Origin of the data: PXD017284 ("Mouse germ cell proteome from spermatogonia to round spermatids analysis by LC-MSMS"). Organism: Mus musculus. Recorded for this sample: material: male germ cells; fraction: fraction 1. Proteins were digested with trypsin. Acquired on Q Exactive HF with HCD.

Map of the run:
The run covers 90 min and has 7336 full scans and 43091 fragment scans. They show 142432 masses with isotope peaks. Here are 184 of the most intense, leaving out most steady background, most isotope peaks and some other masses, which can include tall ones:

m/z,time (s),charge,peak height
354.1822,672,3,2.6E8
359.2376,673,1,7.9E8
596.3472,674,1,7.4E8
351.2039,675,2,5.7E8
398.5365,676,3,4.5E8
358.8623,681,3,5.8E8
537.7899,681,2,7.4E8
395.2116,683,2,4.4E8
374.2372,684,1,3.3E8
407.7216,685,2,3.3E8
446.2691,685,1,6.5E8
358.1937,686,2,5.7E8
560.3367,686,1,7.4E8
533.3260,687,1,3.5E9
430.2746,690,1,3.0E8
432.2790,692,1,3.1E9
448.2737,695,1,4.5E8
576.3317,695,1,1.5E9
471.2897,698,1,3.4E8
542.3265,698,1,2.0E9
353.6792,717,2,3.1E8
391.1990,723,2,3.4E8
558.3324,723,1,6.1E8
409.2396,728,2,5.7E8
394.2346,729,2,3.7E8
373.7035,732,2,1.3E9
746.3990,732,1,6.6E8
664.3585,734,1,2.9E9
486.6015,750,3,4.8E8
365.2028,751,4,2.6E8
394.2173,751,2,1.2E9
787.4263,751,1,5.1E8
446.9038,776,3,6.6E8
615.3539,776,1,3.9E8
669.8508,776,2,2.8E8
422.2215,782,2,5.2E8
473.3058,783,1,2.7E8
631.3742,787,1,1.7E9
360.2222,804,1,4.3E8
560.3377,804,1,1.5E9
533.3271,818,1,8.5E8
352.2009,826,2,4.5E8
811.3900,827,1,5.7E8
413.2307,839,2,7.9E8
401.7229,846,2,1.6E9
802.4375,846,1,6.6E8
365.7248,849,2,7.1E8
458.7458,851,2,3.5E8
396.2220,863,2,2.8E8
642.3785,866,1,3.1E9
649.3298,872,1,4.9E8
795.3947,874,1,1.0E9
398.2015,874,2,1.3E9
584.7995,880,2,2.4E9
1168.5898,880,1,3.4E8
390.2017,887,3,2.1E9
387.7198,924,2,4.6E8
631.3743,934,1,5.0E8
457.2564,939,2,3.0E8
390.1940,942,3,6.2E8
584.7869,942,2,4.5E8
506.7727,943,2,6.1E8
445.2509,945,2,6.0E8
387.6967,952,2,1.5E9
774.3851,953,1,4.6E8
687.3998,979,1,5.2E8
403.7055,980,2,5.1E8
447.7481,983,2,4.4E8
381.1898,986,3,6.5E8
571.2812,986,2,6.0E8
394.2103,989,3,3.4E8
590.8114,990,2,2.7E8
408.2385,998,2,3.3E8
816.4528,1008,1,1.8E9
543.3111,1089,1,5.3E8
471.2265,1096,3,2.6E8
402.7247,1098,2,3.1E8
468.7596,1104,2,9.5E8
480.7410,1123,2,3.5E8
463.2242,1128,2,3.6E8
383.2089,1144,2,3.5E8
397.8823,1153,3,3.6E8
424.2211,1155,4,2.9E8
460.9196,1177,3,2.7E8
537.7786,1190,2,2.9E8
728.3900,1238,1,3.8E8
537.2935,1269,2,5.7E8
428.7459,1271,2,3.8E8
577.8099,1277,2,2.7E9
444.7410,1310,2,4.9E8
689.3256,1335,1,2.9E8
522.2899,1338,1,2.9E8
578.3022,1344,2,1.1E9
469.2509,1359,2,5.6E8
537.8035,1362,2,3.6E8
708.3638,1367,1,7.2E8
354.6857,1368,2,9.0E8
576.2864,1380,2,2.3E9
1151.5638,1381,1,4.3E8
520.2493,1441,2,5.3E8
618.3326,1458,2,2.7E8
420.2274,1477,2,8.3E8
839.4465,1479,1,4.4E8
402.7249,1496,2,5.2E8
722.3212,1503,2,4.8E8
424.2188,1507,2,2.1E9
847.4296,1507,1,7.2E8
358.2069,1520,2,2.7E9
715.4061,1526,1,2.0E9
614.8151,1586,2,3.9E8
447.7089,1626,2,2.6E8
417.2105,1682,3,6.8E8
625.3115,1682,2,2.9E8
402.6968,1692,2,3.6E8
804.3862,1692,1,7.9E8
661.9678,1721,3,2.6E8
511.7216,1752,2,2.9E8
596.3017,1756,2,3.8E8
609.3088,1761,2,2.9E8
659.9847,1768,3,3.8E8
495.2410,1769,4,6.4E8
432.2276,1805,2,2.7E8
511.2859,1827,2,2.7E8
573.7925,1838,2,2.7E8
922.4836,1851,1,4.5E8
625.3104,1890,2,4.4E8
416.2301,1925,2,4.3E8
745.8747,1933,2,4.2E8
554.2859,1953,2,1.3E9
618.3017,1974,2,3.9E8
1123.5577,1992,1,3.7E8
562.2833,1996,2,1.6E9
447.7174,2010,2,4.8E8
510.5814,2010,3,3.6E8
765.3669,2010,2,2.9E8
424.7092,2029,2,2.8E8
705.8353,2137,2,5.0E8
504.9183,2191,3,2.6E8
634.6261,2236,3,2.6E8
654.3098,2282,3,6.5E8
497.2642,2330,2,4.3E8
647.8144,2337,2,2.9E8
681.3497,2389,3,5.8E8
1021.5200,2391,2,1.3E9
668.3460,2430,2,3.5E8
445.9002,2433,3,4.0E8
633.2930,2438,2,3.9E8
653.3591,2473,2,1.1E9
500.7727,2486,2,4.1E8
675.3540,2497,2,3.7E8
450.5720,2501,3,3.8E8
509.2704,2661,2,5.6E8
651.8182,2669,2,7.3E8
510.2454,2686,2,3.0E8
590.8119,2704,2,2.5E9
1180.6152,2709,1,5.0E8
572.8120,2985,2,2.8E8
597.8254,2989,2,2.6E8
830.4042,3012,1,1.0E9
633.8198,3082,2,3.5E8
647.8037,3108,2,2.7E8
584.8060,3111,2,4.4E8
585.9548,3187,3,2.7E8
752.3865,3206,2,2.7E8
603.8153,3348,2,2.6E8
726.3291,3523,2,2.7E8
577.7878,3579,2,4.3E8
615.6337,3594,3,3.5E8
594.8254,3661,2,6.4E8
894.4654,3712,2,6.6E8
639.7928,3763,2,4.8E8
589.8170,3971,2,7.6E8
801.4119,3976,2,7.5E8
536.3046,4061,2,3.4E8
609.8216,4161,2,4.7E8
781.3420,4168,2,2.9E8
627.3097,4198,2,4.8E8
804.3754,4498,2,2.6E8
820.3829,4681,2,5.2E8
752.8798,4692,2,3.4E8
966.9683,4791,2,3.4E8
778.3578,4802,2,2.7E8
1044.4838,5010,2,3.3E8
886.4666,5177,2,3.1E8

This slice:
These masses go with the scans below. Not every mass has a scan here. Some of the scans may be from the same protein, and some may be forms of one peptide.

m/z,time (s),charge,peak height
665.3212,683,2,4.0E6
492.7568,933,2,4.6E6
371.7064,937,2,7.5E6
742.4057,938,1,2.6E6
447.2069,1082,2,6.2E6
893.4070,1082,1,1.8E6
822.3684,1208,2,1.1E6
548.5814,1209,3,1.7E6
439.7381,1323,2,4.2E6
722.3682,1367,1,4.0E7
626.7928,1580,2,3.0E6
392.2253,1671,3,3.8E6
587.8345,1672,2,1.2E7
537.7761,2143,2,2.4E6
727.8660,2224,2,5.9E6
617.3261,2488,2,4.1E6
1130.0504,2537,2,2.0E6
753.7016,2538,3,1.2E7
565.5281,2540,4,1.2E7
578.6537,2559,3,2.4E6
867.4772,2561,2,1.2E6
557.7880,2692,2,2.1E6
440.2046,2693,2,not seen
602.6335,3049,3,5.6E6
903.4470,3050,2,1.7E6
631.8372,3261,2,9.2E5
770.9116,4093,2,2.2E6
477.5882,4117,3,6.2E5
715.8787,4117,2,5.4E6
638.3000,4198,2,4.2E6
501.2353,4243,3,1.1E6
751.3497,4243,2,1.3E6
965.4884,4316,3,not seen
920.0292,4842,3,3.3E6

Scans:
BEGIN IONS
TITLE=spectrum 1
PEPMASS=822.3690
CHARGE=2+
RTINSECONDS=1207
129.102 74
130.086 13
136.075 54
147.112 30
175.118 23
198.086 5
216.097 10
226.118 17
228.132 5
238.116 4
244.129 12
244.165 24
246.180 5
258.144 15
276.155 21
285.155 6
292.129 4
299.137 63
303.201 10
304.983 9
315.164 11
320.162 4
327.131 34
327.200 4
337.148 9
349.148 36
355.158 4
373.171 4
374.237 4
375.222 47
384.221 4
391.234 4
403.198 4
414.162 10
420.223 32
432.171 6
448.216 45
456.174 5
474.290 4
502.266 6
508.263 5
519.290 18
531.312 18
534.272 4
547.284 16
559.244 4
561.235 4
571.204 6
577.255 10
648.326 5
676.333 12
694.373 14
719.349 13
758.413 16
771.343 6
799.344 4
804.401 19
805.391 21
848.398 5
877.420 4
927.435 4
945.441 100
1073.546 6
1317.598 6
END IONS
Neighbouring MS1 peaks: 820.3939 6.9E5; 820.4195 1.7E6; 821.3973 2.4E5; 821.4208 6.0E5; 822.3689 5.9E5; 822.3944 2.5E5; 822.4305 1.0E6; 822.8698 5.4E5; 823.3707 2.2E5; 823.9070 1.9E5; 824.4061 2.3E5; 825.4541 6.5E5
First choice: YYEDKPEGGAC[Carbamidomethyl]AGVK
P(correct): 0.99
Also possible: none
Source protein: Cytochrome c oxidase assembly factor 5 (Coa5, Q99M07)
Peak identities: {"129.102": "y1-H2O", "130.086": "y1-NH3", "136.075": "imm Y", "147.112": "y1", "228.132": "AGV internal", "246.180": "y2", "299.137": "a2", "303.201": "y3", "327.131": "b2", "355.158": "EDK-H2O internal", "373.171": "EDK internal", "374.237": "y4", "456.174": "b3", "534.272": "y5", "571.204": "b4", "719.349": "y8", "848.398": "y9", "927.435": "y10-H2O", "945.441": "y10", "1073.546": "y11", "1317.598": "y13"}

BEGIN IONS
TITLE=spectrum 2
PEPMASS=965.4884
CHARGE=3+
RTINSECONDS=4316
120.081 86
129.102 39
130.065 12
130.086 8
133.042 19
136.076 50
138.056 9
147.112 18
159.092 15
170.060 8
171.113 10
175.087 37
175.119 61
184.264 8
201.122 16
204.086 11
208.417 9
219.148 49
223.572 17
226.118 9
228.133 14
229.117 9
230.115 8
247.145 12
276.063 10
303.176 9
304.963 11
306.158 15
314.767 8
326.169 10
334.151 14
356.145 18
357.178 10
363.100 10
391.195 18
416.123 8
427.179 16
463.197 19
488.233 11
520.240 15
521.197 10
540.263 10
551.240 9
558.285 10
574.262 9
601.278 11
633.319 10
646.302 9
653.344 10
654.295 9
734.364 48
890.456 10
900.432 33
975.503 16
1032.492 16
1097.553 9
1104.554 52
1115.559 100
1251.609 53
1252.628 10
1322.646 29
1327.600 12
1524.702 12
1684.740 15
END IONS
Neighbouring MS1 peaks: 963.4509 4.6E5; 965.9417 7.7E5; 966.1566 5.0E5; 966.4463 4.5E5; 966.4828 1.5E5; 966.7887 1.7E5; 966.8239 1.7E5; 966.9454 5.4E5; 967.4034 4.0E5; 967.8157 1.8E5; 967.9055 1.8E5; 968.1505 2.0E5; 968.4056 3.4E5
First choice: no peptide assigned
Seems to contain ions of: FVC[Carbamidomethyl]DSAFEQITLESER/2 at m/z 965.94, with y1 175.119, b2 247.145, y3 391.195, y4 520.240, y5 633.319, y6 734.364, y9 1104.554, y14 1684.740

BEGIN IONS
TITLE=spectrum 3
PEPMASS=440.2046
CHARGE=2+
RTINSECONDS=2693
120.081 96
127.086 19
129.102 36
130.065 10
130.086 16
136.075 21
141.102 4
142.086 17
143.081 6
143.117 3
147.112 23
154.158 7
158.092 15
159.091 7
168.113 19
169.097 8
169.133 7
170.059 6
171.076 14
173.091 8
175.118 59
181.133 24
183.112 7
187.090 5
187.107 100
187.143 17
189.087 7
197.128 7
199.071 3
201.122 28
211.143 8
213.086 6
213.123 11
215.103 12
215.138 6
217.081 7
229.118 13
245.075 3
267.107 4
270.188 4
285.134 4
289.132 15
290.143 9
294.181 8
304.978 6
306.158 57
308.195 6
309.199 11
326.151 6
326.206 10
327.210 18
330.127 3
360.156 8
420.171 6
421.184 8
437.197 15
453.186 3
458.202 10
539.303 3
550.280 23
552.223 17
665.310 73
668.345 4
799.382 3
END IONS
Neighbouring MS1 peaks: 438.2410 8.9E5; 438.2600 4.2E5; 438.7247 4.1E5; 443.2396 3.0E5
First choice: DVDIMMR
P(correct): 0.99
Also possible: none
Source protein: Serine/threonine-protein kinase RIO1 (Riok1, Q922Q2)
Peak identities: {"158.092": "y1-NH3", "175.118": "y1", "187.107": "a2", "215.103": "b2", "289.132": "y2-NH3", "306.158": "y2", "330.127": "b3", "360.156": "DIM internal", "420.171": "y3-NH3", "437.197": "y3", "550.280": "y4", "665.310": "y5"}

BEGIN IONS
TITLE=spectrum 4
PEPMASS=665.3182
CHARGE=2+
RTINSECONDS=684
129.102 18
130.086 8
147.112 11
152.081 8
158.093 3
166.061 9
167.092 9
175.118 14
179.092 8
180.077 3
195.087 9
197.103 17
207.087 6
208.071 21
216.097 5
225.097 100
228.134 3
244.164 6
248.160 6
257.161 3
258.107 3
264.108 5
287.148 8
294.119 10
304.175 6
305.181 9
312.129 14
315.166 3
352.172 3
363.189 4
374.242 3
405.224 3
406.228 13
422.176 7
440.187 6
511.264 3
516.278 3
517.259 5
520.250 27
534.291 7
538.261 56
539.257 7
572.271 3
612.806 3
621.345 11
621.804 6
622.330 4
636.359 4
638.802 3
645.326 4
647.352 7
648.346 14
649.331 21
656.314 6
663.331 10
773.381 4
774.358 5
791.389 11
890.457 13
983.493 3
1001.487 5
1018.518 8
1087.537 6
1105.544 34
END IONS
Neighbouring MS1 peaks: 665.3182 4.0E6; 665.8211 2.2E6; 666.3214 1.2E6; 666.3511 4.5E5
First choice: SHSQVQEQTGTK
P(correct): 0.99
Also possible: none
Source protein: RNA polymerase II-associated protein 1 (Rpap1, Q80TE0)
Peak identities: {"129.102": "y1-H2O", "130.086": "y1-NH3", "147.112": "y1", "197.103": "a2", "207.087": "b2-H2O", "216.097": "SQ internal", "225.097": "b2", "228.134": "QV internal", "248.160": "y2", "258.107": "QE internal", "294.119": "b3-H2O", "305.181": "y3", "312.129": "b3", "315.166": "SQV internal", "406.228": "y4", "422.176": "b4-H2O", "440.187": "b4", "511.264": "a5", "516.278": "y5-H2O", "517.259": "y5-NH3", "534.291": "y5", "539.257": "b5", "612.806": "y11-H2O^2+", "621.804": "y11^2+", "645.326": "y6-H2O", "656.314": "precursor-H2O^2+", "663.331": "y6", "773.381": "y7-H2O", "774.358": "y7-NH3", "791.389": "y7", "890.457": "y8", "1001.487": "y9-NH3", "1018.518": "y9", "1087.537": "y10-H2O", "1105.544": "y10"}

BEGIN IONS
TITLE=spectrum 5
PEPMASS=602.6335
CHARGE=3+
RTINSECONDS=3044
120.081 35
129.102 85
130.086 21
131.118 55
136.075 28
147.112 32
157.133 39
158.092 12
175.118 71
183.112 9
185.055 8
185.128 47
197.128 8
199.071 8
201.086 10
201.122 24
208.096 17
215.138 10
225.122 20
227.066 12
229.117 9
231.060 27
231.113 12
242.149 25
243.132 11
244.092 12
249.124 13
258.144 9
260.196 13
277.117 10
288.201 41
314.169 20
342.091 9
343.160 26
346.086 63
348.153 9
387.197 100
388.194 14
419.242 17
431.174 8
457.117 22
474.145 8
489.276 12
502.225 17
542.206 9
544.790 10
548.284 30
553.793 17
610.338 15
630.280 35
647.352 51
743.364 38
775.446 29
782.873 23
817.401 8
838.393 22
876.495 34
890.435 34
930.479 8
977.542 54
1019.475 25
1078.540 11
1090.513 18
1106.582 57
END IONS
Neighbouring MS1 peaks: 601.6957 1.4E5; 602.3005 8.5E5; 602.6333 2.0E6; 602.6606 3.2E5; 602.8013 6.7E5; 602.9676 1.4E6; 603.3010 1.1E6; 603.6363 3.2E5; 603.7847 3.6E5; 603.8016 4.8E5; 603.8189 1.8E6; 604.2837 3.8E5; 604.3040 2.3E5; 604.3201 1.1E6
First choice: LQDDDIETTKVEMLR
P(correct): 0.99
Also possible: none
Source protein: Nuclear pore complex protein Nup85 (Nup85, Q8R480)
Peak identities: {"158.092": "y1-NH3", "175.118": "y1", "225.122": "b2-NH3", "242.149": "b2", "288.201": "y2", "346.086": "DDD internal", "419.242": "y3", "474.145": "QDDD internal", "489.276": "y8^2+", "544.790": "y9-H2O^2+", "548.284": "y4", "553.793": "y9^2+", "610.338": "y10^2+", "647.352": "y5", "775.446": "y6", "782.873": "y13^2+", "838.393": "y14-NH3^2+", "876.495": "y7", "977.542": "y8", "1106.582": "y9"}

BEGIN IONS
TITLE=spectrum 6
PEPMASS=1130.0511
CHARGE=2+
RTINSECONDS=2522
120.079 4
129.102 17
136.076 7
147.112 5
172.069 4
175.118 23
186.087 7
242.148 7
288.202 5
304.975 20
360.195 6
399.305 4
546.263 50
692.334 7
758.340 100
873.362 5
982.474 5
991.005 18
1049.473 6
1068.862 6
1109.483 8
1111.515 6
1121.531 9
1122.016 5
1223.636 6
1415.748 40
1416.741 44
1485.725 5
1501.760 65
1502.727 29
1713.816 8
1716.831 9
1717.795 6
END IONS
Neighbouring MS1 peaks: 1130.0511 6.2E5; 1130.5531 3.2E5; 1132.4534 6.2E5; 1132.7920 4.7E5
First choice: YDLSGRPLNIKEDPDGENAR
P(correct): 0.90
Also possible: none
Source protein: Myelin expression factor 2 (Myef2, Q8C854)
Peak identities: {"136.076": "imm Y", "175.118": "y1", "186.087": "NA internal", "360.195": "y3", "546.263": "y5", "692.334": "b6", "758.340": "y7", "873.362": "y8", "991.005": "y18^2+", "1121.531": "precursor-NH3^2+", "1501.760": "b13"}

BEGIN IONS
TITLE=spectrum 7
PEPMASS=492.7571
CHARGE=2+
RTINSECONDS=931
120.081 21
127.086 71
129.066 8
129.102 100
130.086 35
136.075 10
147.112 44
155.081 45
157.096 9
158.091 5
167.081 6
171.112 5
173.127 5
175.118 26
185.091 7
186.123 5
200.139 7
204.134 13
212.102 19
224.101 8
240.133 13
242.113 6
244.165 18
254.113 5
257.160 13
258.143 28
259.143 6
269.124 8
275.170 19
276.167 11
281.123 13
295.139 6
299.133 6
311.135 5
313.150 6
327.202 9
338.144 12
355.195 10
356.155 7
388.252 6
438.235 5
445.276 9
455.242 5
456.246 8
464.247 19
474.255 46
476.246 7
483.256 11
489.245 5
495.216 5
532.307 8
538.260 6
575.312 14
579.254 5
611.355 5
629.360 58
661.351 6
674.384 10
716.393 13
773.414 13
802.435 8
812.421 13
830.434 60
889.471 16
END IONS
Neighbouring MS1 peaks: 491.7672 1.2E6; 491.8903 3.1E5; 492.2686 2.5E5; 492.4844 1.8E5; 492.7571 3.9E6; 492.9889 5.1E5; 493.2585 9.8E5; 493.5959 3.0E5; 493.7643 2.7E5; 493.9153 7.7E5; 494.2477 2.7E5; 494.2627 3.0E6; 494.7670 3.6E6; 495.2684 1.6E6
First choice: GPGGSPSGLQK
P(correct): 0.99
Also possible: none
Source protein: Protein phosphatase 1 regulatory subunit 14A (Ppp1r14a, Q91VC7)
Peak identities: {"127.086": "a2", "129.102": "y1-H2O", "130.086": "y1-NH3", "147.112": "y1", "155.081": "b2", "157.096": "SP-CO internal", "167.081": "SP-H2O internal", "171.112": "GL internal", "185.091": "SP internal", "212.102": "b3", "224.101": "GSP-H2O internal", "242.113": "GSP internal", "257.160": "y2-H2O", "258.143": "y2-NH3", "269.124": "b4", "275.170": "y2", "299.133": "PGGS internal", "338.144": "b5-H2O", "355.195": "PSGL internal", "356.155": "b5", "388.252": "y3", "445.276": "y4", "455.242": "y10-H2O^2+", "464.247": "y10^2+", "483.256": "PSGLQ internal", "532.307": "y5", "579.254": "b8-H2O", "611.355": "y6-H2O", "629.360": "y6", "716.393": "y7", "773.414": "y8", "812.421": "y9-H2O", "830.434": "y9"}

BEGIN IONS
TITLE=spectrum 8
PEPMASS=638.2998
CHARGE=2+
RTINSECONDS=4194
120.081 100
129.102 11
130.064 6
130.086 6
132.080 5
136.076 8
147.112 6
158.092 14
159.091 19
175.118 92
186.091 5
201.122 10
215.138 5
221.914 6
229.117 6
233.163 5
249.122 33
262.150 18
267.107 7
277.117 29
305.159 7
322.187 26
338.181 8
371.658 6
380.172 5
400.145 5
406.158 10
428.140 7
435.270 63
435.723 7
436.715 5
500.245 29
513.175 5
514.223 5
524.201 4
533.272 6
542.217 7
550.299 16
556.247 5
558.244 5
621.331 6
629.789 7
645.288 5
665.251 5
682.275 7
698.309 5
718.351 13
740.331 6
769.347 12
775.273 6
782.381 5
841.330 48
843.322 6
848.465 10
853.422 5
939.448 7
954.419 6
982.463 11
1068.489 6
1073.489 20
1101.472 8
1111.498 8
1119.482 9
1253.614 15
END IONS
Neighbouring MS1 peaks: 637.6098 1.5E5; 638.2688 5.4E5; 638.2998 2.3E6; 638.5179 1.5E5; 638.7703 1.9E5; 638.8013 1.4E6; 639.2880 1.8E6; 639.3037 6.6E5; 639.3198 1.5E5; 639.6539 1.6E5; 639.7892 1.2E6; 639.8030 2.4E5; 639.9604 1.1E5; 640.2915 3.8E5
First choice: unidentified

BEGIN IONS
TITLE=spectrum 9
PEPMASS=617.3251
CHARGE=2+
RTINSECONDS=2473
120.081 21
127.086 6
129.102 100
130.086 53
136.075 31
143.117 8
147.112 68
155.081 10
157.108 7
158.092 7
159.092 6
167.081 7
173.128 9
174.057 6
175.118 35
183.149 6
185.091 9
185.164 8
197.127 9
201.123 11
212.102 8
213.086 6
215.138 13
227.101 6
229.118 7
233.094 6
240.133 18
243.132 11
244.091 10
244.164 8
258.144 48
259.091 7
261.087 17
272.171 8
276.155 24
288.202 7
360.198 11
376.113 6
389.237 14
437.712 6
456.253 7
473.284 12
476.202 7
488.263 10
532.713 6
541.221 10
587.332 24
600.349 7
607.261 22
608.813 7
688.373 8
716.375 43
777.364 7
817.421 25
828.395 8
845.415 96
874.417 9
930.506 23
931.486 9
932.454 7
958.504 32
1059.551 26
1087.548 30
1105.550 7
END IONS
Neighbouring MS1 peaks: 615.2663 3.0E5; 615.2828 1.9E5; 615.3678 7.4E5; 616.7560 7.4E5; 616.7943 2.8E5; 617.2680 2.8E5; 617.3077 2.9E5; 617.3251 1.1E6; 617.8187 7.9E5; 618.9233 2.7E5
First choice: RISMVEELEK
P(correct): 0.99
Also possible: none
Source protein: Lysine--tRNA ligase (Kars1, Q99MN1)
Peak identities: {"129.102": "y1-H2O", "130.086": "y1-NH3", "147.112": "y1", "173.128": "IS-CO internal", "201.123": "IS internal", "215.138": "EL-CO internal", "229.118": "VE internal", "243.132": "EL internal", "258.144": "y2-H2O", "259.091": "EE internal", "276.155": "y2", "389.237": "y3", "488.263": "b4", "587.332": "b5", "608.813": "precursor-NH3^2+", "716.375": "b6", "817.421": "a7", "828.395": "b7-NH3", "845.415": "b7", "930.506": "a8", "958.504": "b8", "1059.551": "y9-H2O", "1087.548": "b9"}

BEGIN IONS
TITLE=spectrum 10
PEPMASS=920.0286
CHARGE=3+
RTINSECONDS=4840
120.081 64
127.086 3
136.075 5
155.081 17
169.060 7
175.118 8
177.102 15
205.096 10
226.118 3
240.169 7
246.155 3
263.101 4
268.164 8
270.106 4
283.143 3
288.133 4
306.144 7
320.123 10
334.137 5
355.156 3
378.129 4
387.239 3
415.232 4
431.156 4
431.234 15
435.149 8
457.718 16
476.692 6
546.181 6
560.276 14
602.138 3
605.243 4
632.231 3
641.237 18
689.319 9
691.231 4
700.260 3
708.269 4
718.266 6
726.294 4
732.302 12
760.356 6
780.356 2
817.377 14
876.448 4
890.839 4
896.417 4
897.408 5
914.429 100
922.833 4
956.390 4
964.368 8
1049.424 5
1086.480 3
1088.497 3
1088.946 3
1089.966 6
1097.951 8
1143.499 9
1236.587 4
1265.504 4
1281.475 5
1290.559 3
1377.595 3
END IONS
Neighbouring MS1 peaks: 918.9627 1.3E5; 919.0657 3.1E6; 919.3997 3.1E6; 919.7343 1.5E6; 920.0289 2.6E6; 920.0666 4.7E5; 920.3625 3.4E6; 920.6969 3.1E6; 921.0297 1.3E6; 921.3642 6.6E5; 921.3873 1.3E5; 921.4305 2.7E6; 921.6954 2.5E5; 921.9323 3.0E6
First choice: no reliable match

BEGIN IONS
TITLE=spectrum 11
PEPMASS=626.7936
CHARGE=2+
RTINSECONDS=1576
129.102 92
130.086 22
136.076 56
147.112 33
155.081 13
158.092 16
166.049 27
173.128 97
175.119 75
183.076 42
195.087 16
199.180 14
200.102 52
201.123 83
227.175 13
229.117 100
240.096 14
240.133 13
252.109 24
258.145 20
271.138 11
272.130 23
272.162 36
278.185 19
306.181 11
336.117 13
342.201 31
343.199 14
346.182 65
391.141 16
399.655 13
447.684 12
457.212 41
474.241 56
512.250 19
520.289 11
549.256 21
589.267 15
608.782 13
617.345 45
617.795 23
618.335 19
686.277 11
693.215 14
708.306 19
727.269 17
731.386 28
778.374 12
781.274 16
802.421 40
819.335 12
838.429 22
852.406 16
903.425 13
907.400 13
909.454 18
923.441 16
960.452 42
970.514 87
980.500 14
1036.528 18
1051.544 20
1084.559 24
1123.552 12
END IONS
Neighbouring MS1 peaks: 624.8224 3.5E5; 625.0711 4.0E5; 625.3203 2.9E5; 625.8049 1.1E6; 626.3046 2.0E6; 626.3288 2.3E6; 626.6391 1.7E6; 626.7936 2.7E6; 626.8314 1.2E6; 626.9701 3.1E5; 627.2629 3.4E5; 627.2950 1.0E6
First choice: VEIIANDQGNR, carrying an aluminium ion in place of three protons (+23.958 Da) at an undetermined site
P(correct): 0.90
Also possible: none
Source protein: Heat shock cognate 71 kDa protein (Hspa8, P63017) (or a close relative)
Peak identities: {"158.092": "y1-NH3", "175.119": "y1", "201.123": "a2", "229.117": "b2", "272.130": "y2-NH3", "342.201": "b3", "346.182": "y3", "391.141": "y7-NH3^2+", "399.655": "y7^2+", "447.684": "y8-NH3^2+", "457.212": "y4-NH3", "474.241": "y4", "617.795": "precursor-H2O^2+", "727.269": "y6", "781.274": "y7-NH3", "907.400": "b8"}

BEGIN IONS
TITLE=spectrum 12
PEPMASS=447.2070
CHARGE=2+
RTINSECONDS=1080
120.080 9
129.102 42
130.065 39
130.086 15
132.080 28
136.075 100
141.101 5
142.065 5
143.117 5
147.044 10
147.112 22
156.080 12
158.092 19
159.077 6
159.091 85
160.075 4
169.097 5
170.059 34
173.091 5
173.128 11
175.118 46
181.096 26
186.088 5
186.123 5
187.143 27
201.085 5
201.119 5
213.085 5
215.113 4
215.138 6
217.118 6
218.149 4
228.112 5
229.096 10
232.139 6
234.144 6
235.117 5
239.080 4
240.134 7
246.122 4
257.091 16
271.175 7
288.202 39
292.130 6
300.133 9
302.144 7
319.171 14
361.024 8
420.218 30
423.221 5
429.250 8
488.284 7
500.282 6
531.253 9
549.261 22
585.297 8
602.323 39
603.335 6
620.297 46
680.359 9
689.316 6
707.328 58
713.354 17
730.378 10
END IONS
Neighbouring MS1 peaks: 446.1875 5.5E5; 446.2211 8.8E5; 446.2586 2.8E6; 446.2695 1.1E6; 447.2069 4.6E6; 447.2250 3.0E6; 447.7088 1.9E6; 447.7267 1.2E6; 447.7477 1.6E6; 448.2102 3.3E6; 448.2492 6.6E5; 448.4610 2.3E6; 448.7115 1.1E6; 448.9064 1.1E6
First choice: WSAETSGR
P(correct): 0.99
Also possible: none
Source protein: Tyrosyl-DNA phosphodiesterase 1 (Tdp1, Q8BJ37)
Peak identities: {"158.092": "y1-NH3", "159.091": "imm W", "175.118": "y1", "215.113": "y2-NH3", "232.139": "y2", "246.122": "a2", "302.144": "y3-NH3", "319.171": "y3", "420.218": "y4", "531.253": "y5-H2O", "549.261": "y5", "620.297": "y6", "689.316": "y7-H2O", "707.328": "y7"}

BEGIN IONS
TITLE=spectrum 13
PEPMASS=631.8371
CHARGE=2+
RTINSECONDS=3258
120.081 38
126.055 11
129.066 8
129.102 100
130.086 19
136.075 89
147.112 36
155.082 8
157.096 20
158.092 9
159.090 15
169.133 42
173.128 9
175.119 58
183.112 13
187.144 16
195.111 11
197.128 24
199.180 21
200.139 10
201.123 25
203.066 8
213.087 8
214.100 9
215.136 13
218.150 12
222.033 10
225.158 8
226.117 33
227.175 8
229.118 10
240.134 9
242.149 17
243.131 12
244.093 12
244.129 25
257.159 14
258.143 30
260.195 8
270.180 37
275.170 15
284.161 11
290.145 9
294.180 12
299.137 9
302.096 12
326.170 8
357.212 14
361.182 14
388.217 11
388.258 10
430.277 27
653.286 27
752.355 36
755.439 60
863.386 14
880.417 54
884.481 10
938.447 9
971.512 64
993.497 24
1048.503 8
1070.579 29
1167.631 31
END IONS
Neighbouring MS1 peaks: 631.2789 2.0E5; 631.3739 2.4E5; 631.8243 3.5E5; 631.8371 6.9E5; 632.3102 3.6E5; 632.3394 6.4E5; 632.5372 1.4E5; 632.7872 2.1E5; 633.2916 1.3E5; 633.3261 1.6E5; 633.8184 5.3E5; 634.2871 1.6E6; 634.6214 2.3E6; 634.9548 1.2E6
First choice: GVLIQVYEGER
P(correct): 0.99
Also possible: none
Source protein: Heat shock cognate 71 kDa protein (Hspa8, P63017) (or a close relative)
Peak identities: {"129.102": "a2", "136.075": "imm Y", "157.096": "b2", "158.092": "y1-NH3", "175.119": "y1", "270.180": "b3", "361.182": "y3", "653.286": "y5", "752.355": "y6", "755.439": "b7-H2O", "863.386": "y7-NH3", "880.417": "y7", "884.481": "b8-H2O", "993.497": "y8"}

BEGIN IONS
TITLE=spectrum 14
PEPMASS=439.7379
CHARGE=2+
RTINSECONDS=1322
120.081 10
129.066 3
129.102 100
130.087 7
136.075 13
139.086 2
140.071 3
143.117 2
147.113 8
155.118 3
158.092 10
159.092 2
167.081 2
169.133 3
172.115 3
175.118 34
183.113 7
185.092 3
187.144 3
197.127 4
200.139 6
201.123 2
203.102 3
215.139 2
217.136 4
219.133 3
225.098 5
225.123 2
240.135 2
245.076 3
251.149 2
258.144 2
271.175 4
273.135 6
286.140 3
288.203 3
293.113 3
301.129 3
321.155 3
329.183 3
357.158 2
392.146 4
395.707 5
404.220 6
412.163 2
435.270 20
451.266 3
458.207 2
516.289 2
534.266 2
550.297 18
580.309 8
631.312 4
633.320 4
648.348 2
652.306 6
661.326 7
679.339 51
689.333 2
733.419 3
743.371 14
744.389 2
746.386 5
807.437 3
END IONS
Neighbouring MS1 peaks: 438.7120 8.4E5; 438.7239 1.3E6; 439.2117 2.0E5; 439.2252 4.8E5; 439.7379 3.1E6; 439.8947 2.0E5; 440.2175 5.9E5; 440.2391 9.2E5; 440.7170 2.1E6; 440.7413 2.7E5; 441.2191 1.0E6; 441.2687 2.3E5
First choice: AKEDFLR
P(correct): 0.99
Also possible: none
Source protein: cAMP-dependent protein kinase catalytic subunit beta (Prkacb, P68181)
Peak identities: {"120.081": "imm F", "158.092": "y1-NH3", "175.118": "y1", "183.113": "b2-NH3", "200.139": "b2", "240.135": "KE-H2O internal", "245.076": "ED internal", "258.144": "KE internal", "271.175": "y2-NH3", "288.203": "y2", "329.183": "b3", "392.146": "EDF internal", "395.707": "y6-NH3^2+", "404.220": "y6^2+", "435.270": "y3", "550.297": "y4", "661.326": "y5-H2O", "679.339": "y5", "807.437": "y6"}

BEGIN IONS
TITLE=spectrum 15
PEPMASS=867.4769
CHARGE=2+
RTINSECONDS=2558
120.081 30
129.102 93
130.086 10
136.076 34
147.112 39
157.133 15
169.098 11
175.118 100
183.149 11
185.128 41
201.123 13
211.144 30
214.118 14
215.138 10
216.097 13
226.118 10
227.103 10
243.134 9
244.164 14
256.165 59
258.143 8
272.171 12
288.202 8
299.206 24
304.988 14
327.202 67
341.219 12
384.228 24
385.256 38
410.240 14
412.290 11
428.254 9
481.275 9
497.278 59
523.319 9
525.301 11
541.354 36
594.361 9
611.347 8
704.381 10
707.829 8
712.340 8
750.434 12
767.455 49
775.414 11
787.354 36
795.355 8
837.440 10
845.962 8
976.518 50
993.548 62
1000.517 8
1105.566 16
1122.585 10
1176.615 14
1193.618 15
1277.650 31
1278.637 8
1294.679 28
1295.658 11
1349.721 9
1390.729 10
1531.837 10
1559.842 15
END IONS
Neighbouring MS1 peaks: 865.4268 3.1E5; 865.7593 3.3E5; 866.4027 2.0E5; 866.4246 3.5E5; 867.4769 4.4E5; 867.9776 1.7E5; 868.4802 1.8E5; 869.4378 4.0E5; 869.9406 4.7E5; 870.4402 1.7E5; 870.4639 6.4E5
First choice: LAAALTAEPEPERPLR
P(correct): 0.99
Also possible: none
Source protein: Adenylyltransferase and sulfurtransferase MOCS3 (Mocs3, A2BDX3)
Peak identities: {"157.133": "a2", "175.118": "y1", "183.149": "PL-CO internal", "185.128": "b2", "211.144": "PL internal", "214.118": "AAA internal", "215.138": "LT internal", "227.103": "EP internal", "256.165": "b3", "288.202": "y2", "299.206": "a4", "327.202": "b4", "385.256": "y3", "497.278": "y8^2+", "523.319": "b6-H2O", "541.354": "y4", "594.361": "b7-H2O", "704.381": "y12^2+", "750.434": "y6-NH3", "767.455": "y6", "775.414": "y14^2+", "976.518": "y8-NH3", "993.548": "y8", "1105.566": "y9-NH3", "1122.585": "y9", "1193.618": "b12", "1277.650": "y11-NH3", "1294.679": "y11", "1349.721": "b13", "1390.729": "y12-NH3", "1531.837": "y14-H2O", "1559.842": "b15"}

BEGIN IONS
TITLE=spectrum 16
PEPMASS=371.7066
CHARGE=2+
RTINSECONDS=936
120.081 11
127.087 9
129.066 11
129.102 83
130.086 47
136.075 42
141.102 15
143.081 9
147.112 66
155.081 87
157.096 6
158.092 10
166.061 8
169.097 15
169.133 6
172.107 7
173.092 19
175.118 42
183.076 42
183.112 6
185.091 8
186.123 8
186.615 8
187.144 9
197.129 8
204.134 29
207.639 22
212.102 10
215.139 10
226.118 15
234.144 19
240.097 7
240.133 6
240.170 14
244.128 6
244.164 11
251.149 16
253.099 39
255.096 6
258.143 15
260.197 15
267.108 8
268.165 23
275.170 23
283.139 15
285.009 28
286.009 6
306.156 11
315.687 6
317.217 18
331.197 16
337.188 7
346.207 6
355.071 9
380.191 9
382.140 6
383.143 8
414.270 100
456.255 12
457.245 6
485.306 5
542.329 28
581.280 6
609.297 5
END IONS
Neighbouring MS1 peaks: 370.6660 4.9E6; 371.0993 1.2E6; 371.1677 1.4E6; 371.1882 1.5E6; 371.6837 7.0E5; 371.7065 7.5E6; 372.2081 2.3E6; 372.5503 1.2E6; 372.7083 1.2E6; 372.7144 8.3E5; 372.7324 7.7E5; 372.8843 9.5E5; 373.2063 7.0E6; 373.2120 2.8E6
First choice: EAGAPGIK
P(correct): 0.99
Also possible: none
Source protein: Zinc transporter SLC39A7 (Slc39a7, Q31125)
Peak identities: {"129.102": "y1-H2O", "130.086": "y1-NH3", "147.112": "y1", "173.092": "a2", "183.076": "b2-H2O", "207.639": "y4^2+", "226.118": "GAP internal", "240.097": "b3-H2O", "260.197": "y2", "268.165": "PGI internal", "283.139": "GAPG internal", "317.217": "y3", "414.270": "y4", "485.306": "y5", "542.329": "y6"}

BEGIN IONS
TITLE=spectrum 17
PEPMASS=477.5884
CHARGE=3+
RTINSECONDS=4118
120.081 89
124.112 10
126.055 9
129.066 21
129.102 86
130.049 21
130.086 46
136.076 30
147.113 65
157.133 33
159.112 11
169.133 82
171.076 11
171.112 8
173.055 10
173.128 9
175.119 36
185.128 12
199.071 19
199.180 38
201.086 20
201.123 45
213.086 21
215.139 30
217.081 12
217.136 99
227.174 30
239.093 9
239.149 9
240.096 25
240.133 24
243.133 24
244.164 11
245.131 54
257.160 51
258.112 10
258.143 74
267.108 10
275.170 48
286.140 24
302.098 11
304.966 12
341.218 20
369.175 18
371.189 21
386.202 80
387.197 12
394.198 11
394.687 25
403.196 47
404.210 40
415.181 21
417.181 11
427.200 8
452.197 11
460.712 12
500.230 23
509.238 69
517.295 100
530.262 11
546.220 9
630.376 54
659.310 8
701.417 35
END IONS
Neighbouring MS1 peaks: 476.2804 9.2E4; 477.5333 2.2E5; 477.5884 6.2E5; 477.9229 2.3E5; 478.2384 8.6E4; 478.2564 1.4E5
First choice: IMLGDEAALLEQK
P(correct): 0.99
Also possible: none
Source protein: Nuclear pore complex protein Nup85 (Nup85, Q8R480)
Peak identities: {"129.102": "y1-H2O", "130.086": "y1-NH3", "147.113": "y1", "217.136": "a2", "245.131": "b2", "257.160": "y2-H2O", "258.143": "y2-NH3", "275.170": "y2", "286.140": "LGD internal", "302.098": "GDE internal", "371.189": "LEQ internal", "386.202": "y3-H2O", "404.210": "y3", "415.181": "LGDE internal", "417.181": "MLGD internal", "517.295": "y4", "530.262": "b5", "630.376": "y5", "659.310": "b6", "701.417": "y6"}

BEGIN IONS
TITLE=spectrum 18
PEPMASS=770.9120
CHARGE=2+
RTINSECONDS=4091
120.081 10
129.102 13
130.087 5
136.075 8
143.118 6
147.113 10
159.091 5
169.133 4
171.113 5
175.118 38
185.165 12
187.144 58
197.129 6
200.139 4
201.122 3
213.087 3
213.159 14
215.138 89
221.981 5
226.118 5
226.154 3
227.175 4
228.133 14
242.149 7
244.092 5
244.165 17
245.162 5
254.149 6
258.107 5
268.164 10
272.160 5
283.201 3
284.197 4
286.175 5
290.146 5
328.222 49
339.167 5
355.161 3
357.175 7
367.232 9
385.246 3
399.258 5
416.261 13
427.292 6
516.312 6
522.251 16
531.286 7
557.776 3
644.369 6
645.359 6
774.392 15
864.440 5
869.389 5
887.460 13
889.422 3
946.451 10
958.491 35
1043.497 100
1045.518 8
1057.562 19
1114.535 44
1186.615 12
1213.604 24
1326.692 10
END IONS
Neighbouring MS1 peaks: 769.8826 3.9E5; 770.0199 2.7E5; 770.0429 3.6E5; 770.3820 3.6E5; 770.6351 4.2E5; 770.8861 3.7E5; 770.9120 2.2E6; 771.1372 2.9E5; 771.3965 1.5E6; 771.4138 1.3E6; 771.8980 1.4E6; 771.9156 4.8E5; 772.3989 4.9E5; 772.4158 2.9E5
First choice: TLLVAPGDEELLDR
P(correct): 0.99
Also possible: none
Source protein: RNA polymerase II-associated protein 1 (Rpap1, Q80TE0)
Peak identities: {"143.118": "VA-CO internal", "171.113": "VA internal", "175.118": "y1", "185.165": "LV-CO internal", "187.144": "a2", "197.129": "b2-H2O", "213.159": "LV internal", "215.138": "b2", "226.118": "APG internal", "227.175": "LL internal", "268.164": "VAP internal", "284.197": "LVA internal", "290.146": "y2", "328.222": "b3", "427.292": "b4", "516.312": "y4", "522.251": "y9^2+", "557.776": "y10^2+", "645.359": "y5", "774.392": "y6", "889.422": "y7", "946.451": "y8", "1043.497": "y9", "1114.535": "y10", "1213.604": "y11", "1326.692": "y12"}
Likely also present: GGLQEVADQLDLQR/2 at m/z 771.40, with b3 228.133, y3 416.261, y4 531.286, y5 644.369, y7 887.460, y8 958.491, y9 1057.562

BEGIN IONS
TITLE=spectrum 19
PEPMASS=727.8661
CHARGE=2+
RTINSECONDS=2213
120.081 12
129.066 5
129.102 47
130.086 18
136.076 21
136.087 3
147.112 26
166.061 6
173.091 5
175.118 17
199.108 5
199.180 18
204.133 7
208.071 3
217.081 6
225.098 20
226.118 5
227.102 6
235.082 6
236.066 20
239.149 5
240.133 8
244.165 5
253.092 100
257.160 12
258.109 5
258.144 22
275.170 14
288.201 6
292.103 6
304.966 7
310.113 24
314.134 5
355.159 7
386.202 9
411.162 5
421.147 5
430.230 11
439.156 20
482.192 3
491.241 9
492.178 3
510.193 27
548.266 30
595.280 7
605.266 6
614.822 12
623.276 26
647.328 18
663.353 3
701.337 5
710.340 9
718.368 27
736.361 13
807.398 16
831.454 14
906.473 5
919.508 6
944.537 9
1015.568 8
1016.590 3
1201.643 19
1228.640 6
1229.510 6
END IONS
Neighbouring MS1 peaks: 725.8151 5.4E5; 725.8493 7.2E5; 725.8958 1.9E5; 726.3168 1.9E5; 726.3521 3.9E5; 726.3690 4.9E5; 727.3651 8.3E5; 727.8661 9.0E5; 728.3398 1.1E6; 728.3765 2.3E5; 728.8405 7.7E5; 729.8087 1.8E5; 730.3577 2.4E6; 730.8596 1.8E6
First choice: DHGEALLAVGSEQK with an M+1 precursor
P(correct): 0.99
Also possible: none
Source protein: DMRT-like family C1c1 (Dmrtc1c2, Q9D410)
Peak identities: {"129.102": "y1-H2O", "130.086": "y1-NH3", "147.112": "y1", "217.081": "SE internal", "225.098": "a2", "235.082": "b2-H2O", "253.092": "b2", "257.160": "y2-H2O", "258.109": "EQ internal", "258.144": "y2-NH3", "275.170": "y2", "292.103": "b3-H2O", "310.113": "b3", "386.202": "y3-H2O", "411.162": "a4", "421.147": "b4-H2O", "439.156": "b4", "491.241": "y4", "492.178": "b5-H2O", "510.193": "b5", "548.266": "y5", "595.280": "a6", "605.266": "b6-H2O", "623.276": "b6", "647.328": "y6", "701.337": "y7-NH3", "718.368": "y7", "736.361": "b7", "807.398": "b8", "831.454": "y8", "906.473": "b9", "944.537": "y9", "1015.568": "y10", "1201.643": "y12"}

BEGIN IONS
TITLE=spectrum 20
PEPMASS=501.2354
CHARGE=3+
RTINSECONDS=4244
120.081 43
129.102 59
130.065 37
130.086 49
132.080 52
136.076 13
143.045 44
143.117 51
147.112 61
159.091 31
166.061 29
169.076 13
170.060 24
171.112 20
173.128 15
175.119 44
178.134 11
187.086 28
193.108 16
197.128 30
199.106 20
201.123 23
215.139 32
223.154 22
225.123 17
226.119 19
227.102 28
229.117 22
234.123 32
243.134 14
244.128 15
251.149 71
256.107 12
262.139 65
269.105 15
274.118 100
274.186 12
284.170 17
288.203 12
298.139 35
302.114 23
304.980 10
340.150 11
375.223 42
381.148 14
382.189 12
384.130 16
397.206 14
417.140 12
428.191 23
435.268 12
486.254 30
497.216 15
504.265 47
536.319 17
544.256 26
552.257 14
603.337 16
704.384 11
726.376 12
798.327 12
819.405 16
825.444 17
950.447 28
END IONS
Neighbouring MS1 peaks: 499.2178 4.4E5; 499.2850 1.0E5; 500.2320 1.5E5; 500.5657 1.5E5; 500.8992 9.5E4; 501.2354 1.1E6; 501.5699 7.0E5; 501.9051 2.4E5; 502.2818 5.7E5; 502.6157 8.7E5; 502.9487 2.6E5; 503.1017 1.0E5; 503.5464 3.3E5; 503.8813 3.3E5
First choice: DWLHMDTVELDK
P(correct): 0.99
Also possible: none
Source protein: RNA polymerase II-associated protein 1 (Rpap1, Q80TE0)
Peak identities: {"129.102": "y1-H2O", "130.086": "y1-NH3", "147.112": "y1", "159.091": "imm W", "244.128": "y2-H2O", "262.139": "y2", "274.118": "a2", "302.114": "b2", "375.223": "y3", "382.189": "LHM internal", "384.130": "HMD internal", "486.254": "y4-H2O", "497.216": "LHMD internal", "504.265": "y4", "544.256": "y9^2+", "552.257": "b4", "603.337": "y5", "704.384": "y6", "798.327": "b6", "819.405": "y7", "950.447": "y8"}

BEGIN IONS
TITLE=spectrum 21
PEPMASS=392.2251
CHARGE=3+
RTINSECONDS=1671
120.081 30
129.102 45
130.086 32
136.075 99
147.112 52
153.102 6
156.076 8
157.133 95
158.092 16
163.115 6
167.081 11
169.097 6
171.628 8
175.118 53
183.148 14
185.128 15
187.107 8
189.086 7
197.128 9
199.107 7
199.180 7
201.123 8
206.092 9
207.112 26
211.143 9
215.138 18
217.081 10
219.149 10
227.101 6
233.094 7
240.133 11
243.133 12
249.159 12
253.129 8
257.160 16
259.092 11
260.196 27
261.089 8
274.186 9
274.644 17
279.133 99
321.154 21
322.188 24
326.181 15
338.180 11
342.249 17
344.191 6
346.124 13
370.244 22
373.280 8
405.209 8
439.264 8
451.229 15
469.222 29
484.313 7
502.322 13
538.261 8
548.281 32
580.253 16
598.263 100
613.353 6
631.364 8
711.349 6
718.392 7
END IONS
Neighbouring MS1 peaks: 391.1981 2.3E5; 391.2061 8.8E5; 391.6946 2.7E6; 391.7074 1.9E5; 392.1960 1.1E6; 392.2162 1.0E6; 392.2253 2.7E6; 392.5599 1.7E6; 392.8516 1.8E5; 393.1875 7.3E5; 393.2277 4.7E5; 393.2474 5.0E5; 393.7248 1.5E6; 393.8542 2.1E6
First choice: KGAISSEEIIK
P(correct): 0.99
Also possible: none
Source protein: Mediator of RNA polymerase II transcription subunit 4 (Med4, Q9CQA5)
Peak identities: {"120.081": "b3-H2O^2+", "129.102": "y1-H2O", "130.086": "y1-NH3", "147.112": "y1", "169.097": "b2-NH3", "240.133": "b3-NH3", "257.160": "b3", "260.196": "y2", "342.249": "a4", "346.124": "SEE internal", "370.244": "b4", "373.280": "y3", "439.264": "b5-H2O", "484.313": "y4-H2O", "502.322": "y4", "613.353": "y5-H2O", "631.364": "y5", "718.392": "y6"}

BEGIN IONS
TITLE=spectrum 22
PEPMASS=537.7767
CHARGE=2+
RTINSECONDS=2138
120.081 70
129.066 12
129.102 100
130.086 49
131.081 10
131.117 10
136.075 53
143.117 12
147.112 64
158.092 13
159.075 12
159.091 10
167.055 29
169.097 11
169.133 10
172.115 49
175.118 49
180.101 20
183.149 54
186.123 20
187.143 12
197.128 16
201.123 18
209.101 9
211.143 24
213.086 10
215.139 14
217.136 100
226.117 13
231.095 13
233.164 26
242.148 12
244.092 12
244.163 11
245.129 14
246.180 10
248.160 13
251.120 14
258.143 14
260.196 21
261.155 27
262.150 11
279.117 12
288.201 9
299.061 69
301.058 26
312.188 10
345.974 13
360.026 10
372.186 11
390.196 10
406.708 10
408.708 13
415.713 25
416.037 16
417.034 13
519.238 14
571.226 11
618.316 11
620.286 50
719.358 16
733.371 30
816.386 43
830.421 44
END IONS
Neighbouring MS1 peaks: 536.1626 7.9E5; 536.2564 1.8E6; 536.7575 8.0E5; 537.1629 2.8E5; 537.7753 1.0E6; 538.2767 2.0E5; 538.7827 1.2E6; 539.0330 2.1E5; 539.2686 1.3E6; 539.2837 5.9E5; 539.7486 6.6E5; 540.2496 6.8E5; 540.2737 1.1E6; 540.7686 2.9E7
First choice: MLPLTEENK
P(correct): 0.99
Also possible: none
Source protein: tRNA pseudouridine synthase Pus10 (Pus10, Q9D3U0)
Peak identities: {"129.102": "y1-H2O", "130.086": "y1-NH3", "147.112": "y1", "217.136": "a2", "245.129": "b2", "251.120": "y4-H2O^2+", "261.155": "y2", "312.188": "PLT internal", "372.186": "y3-H2O", "390.196": "y3", "406.708": "y7-H2O^2+", "415.713": "y7^2+", "519.238": "y4", "620.286": "y5", "733.371": "y6", "830.421": "y7"}

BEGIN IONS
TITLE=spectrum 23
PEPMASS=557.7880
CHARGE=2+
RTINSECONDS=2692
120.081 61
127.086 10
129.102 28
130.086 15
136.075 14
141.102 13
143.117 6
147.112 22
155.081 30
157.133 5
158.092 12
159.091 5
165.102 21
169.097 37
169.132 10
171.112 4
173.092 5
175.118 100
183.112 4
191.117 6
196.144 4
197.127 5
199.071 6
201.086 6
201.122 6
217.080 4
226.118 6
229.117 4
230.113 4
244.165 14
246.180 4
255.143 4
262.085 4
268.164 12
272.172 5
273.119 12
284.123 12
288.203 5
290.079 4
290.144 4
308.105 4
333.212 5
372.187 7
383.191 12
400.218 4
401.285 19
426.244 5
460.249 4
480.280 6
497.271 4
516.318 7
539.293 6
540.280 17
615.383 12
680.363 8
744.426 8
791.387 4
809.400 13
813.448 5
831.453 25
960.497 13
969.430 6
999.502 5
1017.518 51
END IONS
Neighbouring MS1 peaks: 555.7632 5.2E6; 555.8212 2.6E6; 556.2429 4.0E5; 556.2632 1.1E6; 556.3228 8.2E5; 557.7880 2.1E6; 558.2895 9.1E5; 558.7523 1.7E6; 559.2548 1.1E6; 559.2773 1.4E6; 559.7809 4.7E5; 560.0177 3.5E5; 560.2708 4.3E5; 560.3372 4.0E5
First choice: PGESEVDLLR
P(correct): 0.99
Also possible: none
Source protein: RNA polymerase II-associated protein 1 (Rpap1, Q80TE0)
Peak identities: {"127.086": "a2", "155.081": "b2", "158.092": "y1-NH3", "175.118": "y1", "199.071": "ES-H2O internal", "201.122": "EV-CO internal", "217.080": "ES internal", "229.117": "EV internal", "284.123": "b3", "288.203": "y2", "401.285": "y3", "516.318": "y4", "615.383": "y5", "744.426": "y6", "813.448": "y7-H2O", "831.453": "y7", "960.497": "y8", "999.502": "y9-H2O", "1017.518": "y9"}

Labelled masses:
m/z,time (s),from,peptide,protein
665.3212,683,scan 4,SHSQVQEQTGTK,Rpap1
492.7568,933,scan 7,GPGGSPSGLQK,Ppp1r14a
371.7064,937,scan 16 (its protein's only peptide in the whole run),EAGAPGIK,Slc39a7 (rests on one peptide)
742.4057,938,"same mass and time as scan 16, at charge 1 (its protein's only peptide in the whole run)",EAGAPGIK,Slc39a7 (rests on one peptide)
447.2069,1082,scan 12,WSAETSGR,Tdp1
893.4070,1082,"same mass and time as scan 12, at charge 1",WSAETSGR,Tdp1
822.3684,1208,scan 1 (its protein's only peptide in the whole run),YYEDKPEGGAC[Carbamidomethyl]AGVK,Coa5 (rests on one peptide)
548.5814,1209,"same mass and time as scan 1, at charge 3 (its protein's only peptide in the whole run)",YYEDKPEGGAC[Carbamidomethyl]AGVK,Coa5 (rests on one peptide)
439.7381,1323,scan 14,AKEDFLR,Prkacb
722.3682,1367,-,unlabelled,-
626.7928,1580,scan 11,VEIIANDQGNR with an aluminium ion in place of three protons (+23.958 Da); the site is not settled,Hspa8 (or a close relative)
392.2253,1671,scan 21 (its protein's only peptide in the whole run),KGAISSEEIIK,Med4 (rests on one peptide)
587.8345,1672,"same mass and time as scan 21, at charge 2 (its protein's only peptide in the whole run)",KGAISSEEIIK,Med4 (rests on one peptide)
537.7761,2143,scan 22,MLPLTEENK,Pus10
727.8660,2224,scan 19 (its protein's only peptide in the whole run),DHGEALLAVGSEQK with an M+1 precursor,Dmrtc1c2 (rests on one peptide)
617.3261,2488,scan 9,RISMVEELEK,Kars1
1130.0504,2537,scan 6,YDLSGRPLNIKEDPDGENAR,Myef2
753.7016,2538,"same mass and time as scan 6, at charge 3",YDLSGRPLNIKEDPDGENAR,Myef2
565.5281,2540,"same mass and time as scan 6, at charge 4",YDLSGRPLNIKEDPDGENAR,Myef2
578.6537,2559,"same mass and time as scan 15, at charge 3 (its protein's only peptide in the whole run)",LAAALTAEPEPERPLR,Mocs3 (rests on one peptide)
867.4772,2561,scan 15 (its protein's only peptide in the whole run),LAAALTAEPEPERPLR,Mocs3 (rests on one peptide)
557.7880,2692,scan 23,PGESEVDLLR,Rpap1
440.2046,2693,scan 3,DVDIMMR,Riok1
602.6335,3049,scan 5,LQDDDIETTKVEMLR,Nup85
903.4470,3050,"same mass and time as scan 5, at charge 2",LQDDDIETTKVEMLR,Nup85
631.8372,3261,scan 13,GVLIQVYEGER,Hspa8 (or a close relative)
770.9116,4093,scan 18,TLLVAPGDEELLDR,Rpap1
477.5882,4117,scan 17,IMLGDEAALLEQK,Nup85
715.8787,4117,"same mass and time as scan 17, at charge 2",IMLGDEAALLEQK,Nup85
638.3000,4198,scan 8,unlabelled,-
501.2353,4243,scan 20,DWLHMDTVELDK,Rpap1
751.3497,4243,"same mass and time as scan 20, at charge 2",DWLHMDTVELDK,Rpap1
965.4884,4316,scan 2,unlabelled,-
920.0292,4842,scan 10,unlabelled,-

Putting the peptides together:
- Scans 4, 18, 20 and 23: 4 peptides of RNA polymerase II-associated protein 1 (Rpap1, Q80TE0). These scans cover residues 8-17, 264-275, 341-352 and 484-497 of its 1409 residues.
- Scans 5 and 17: 2 peptides of Nuclear pore complex protein Nup85 (Nup85, Q8R480). These scans cover residues 286-298 and 622-636 of its 656 residues.
- Scans 11 and 13: 2 peptides of Heat shock cognate 71 kDa protein (Hspa8, P63017). These scans cover residues 26-36 and 437-447 of its 646 residues. Each could also come from a close relative.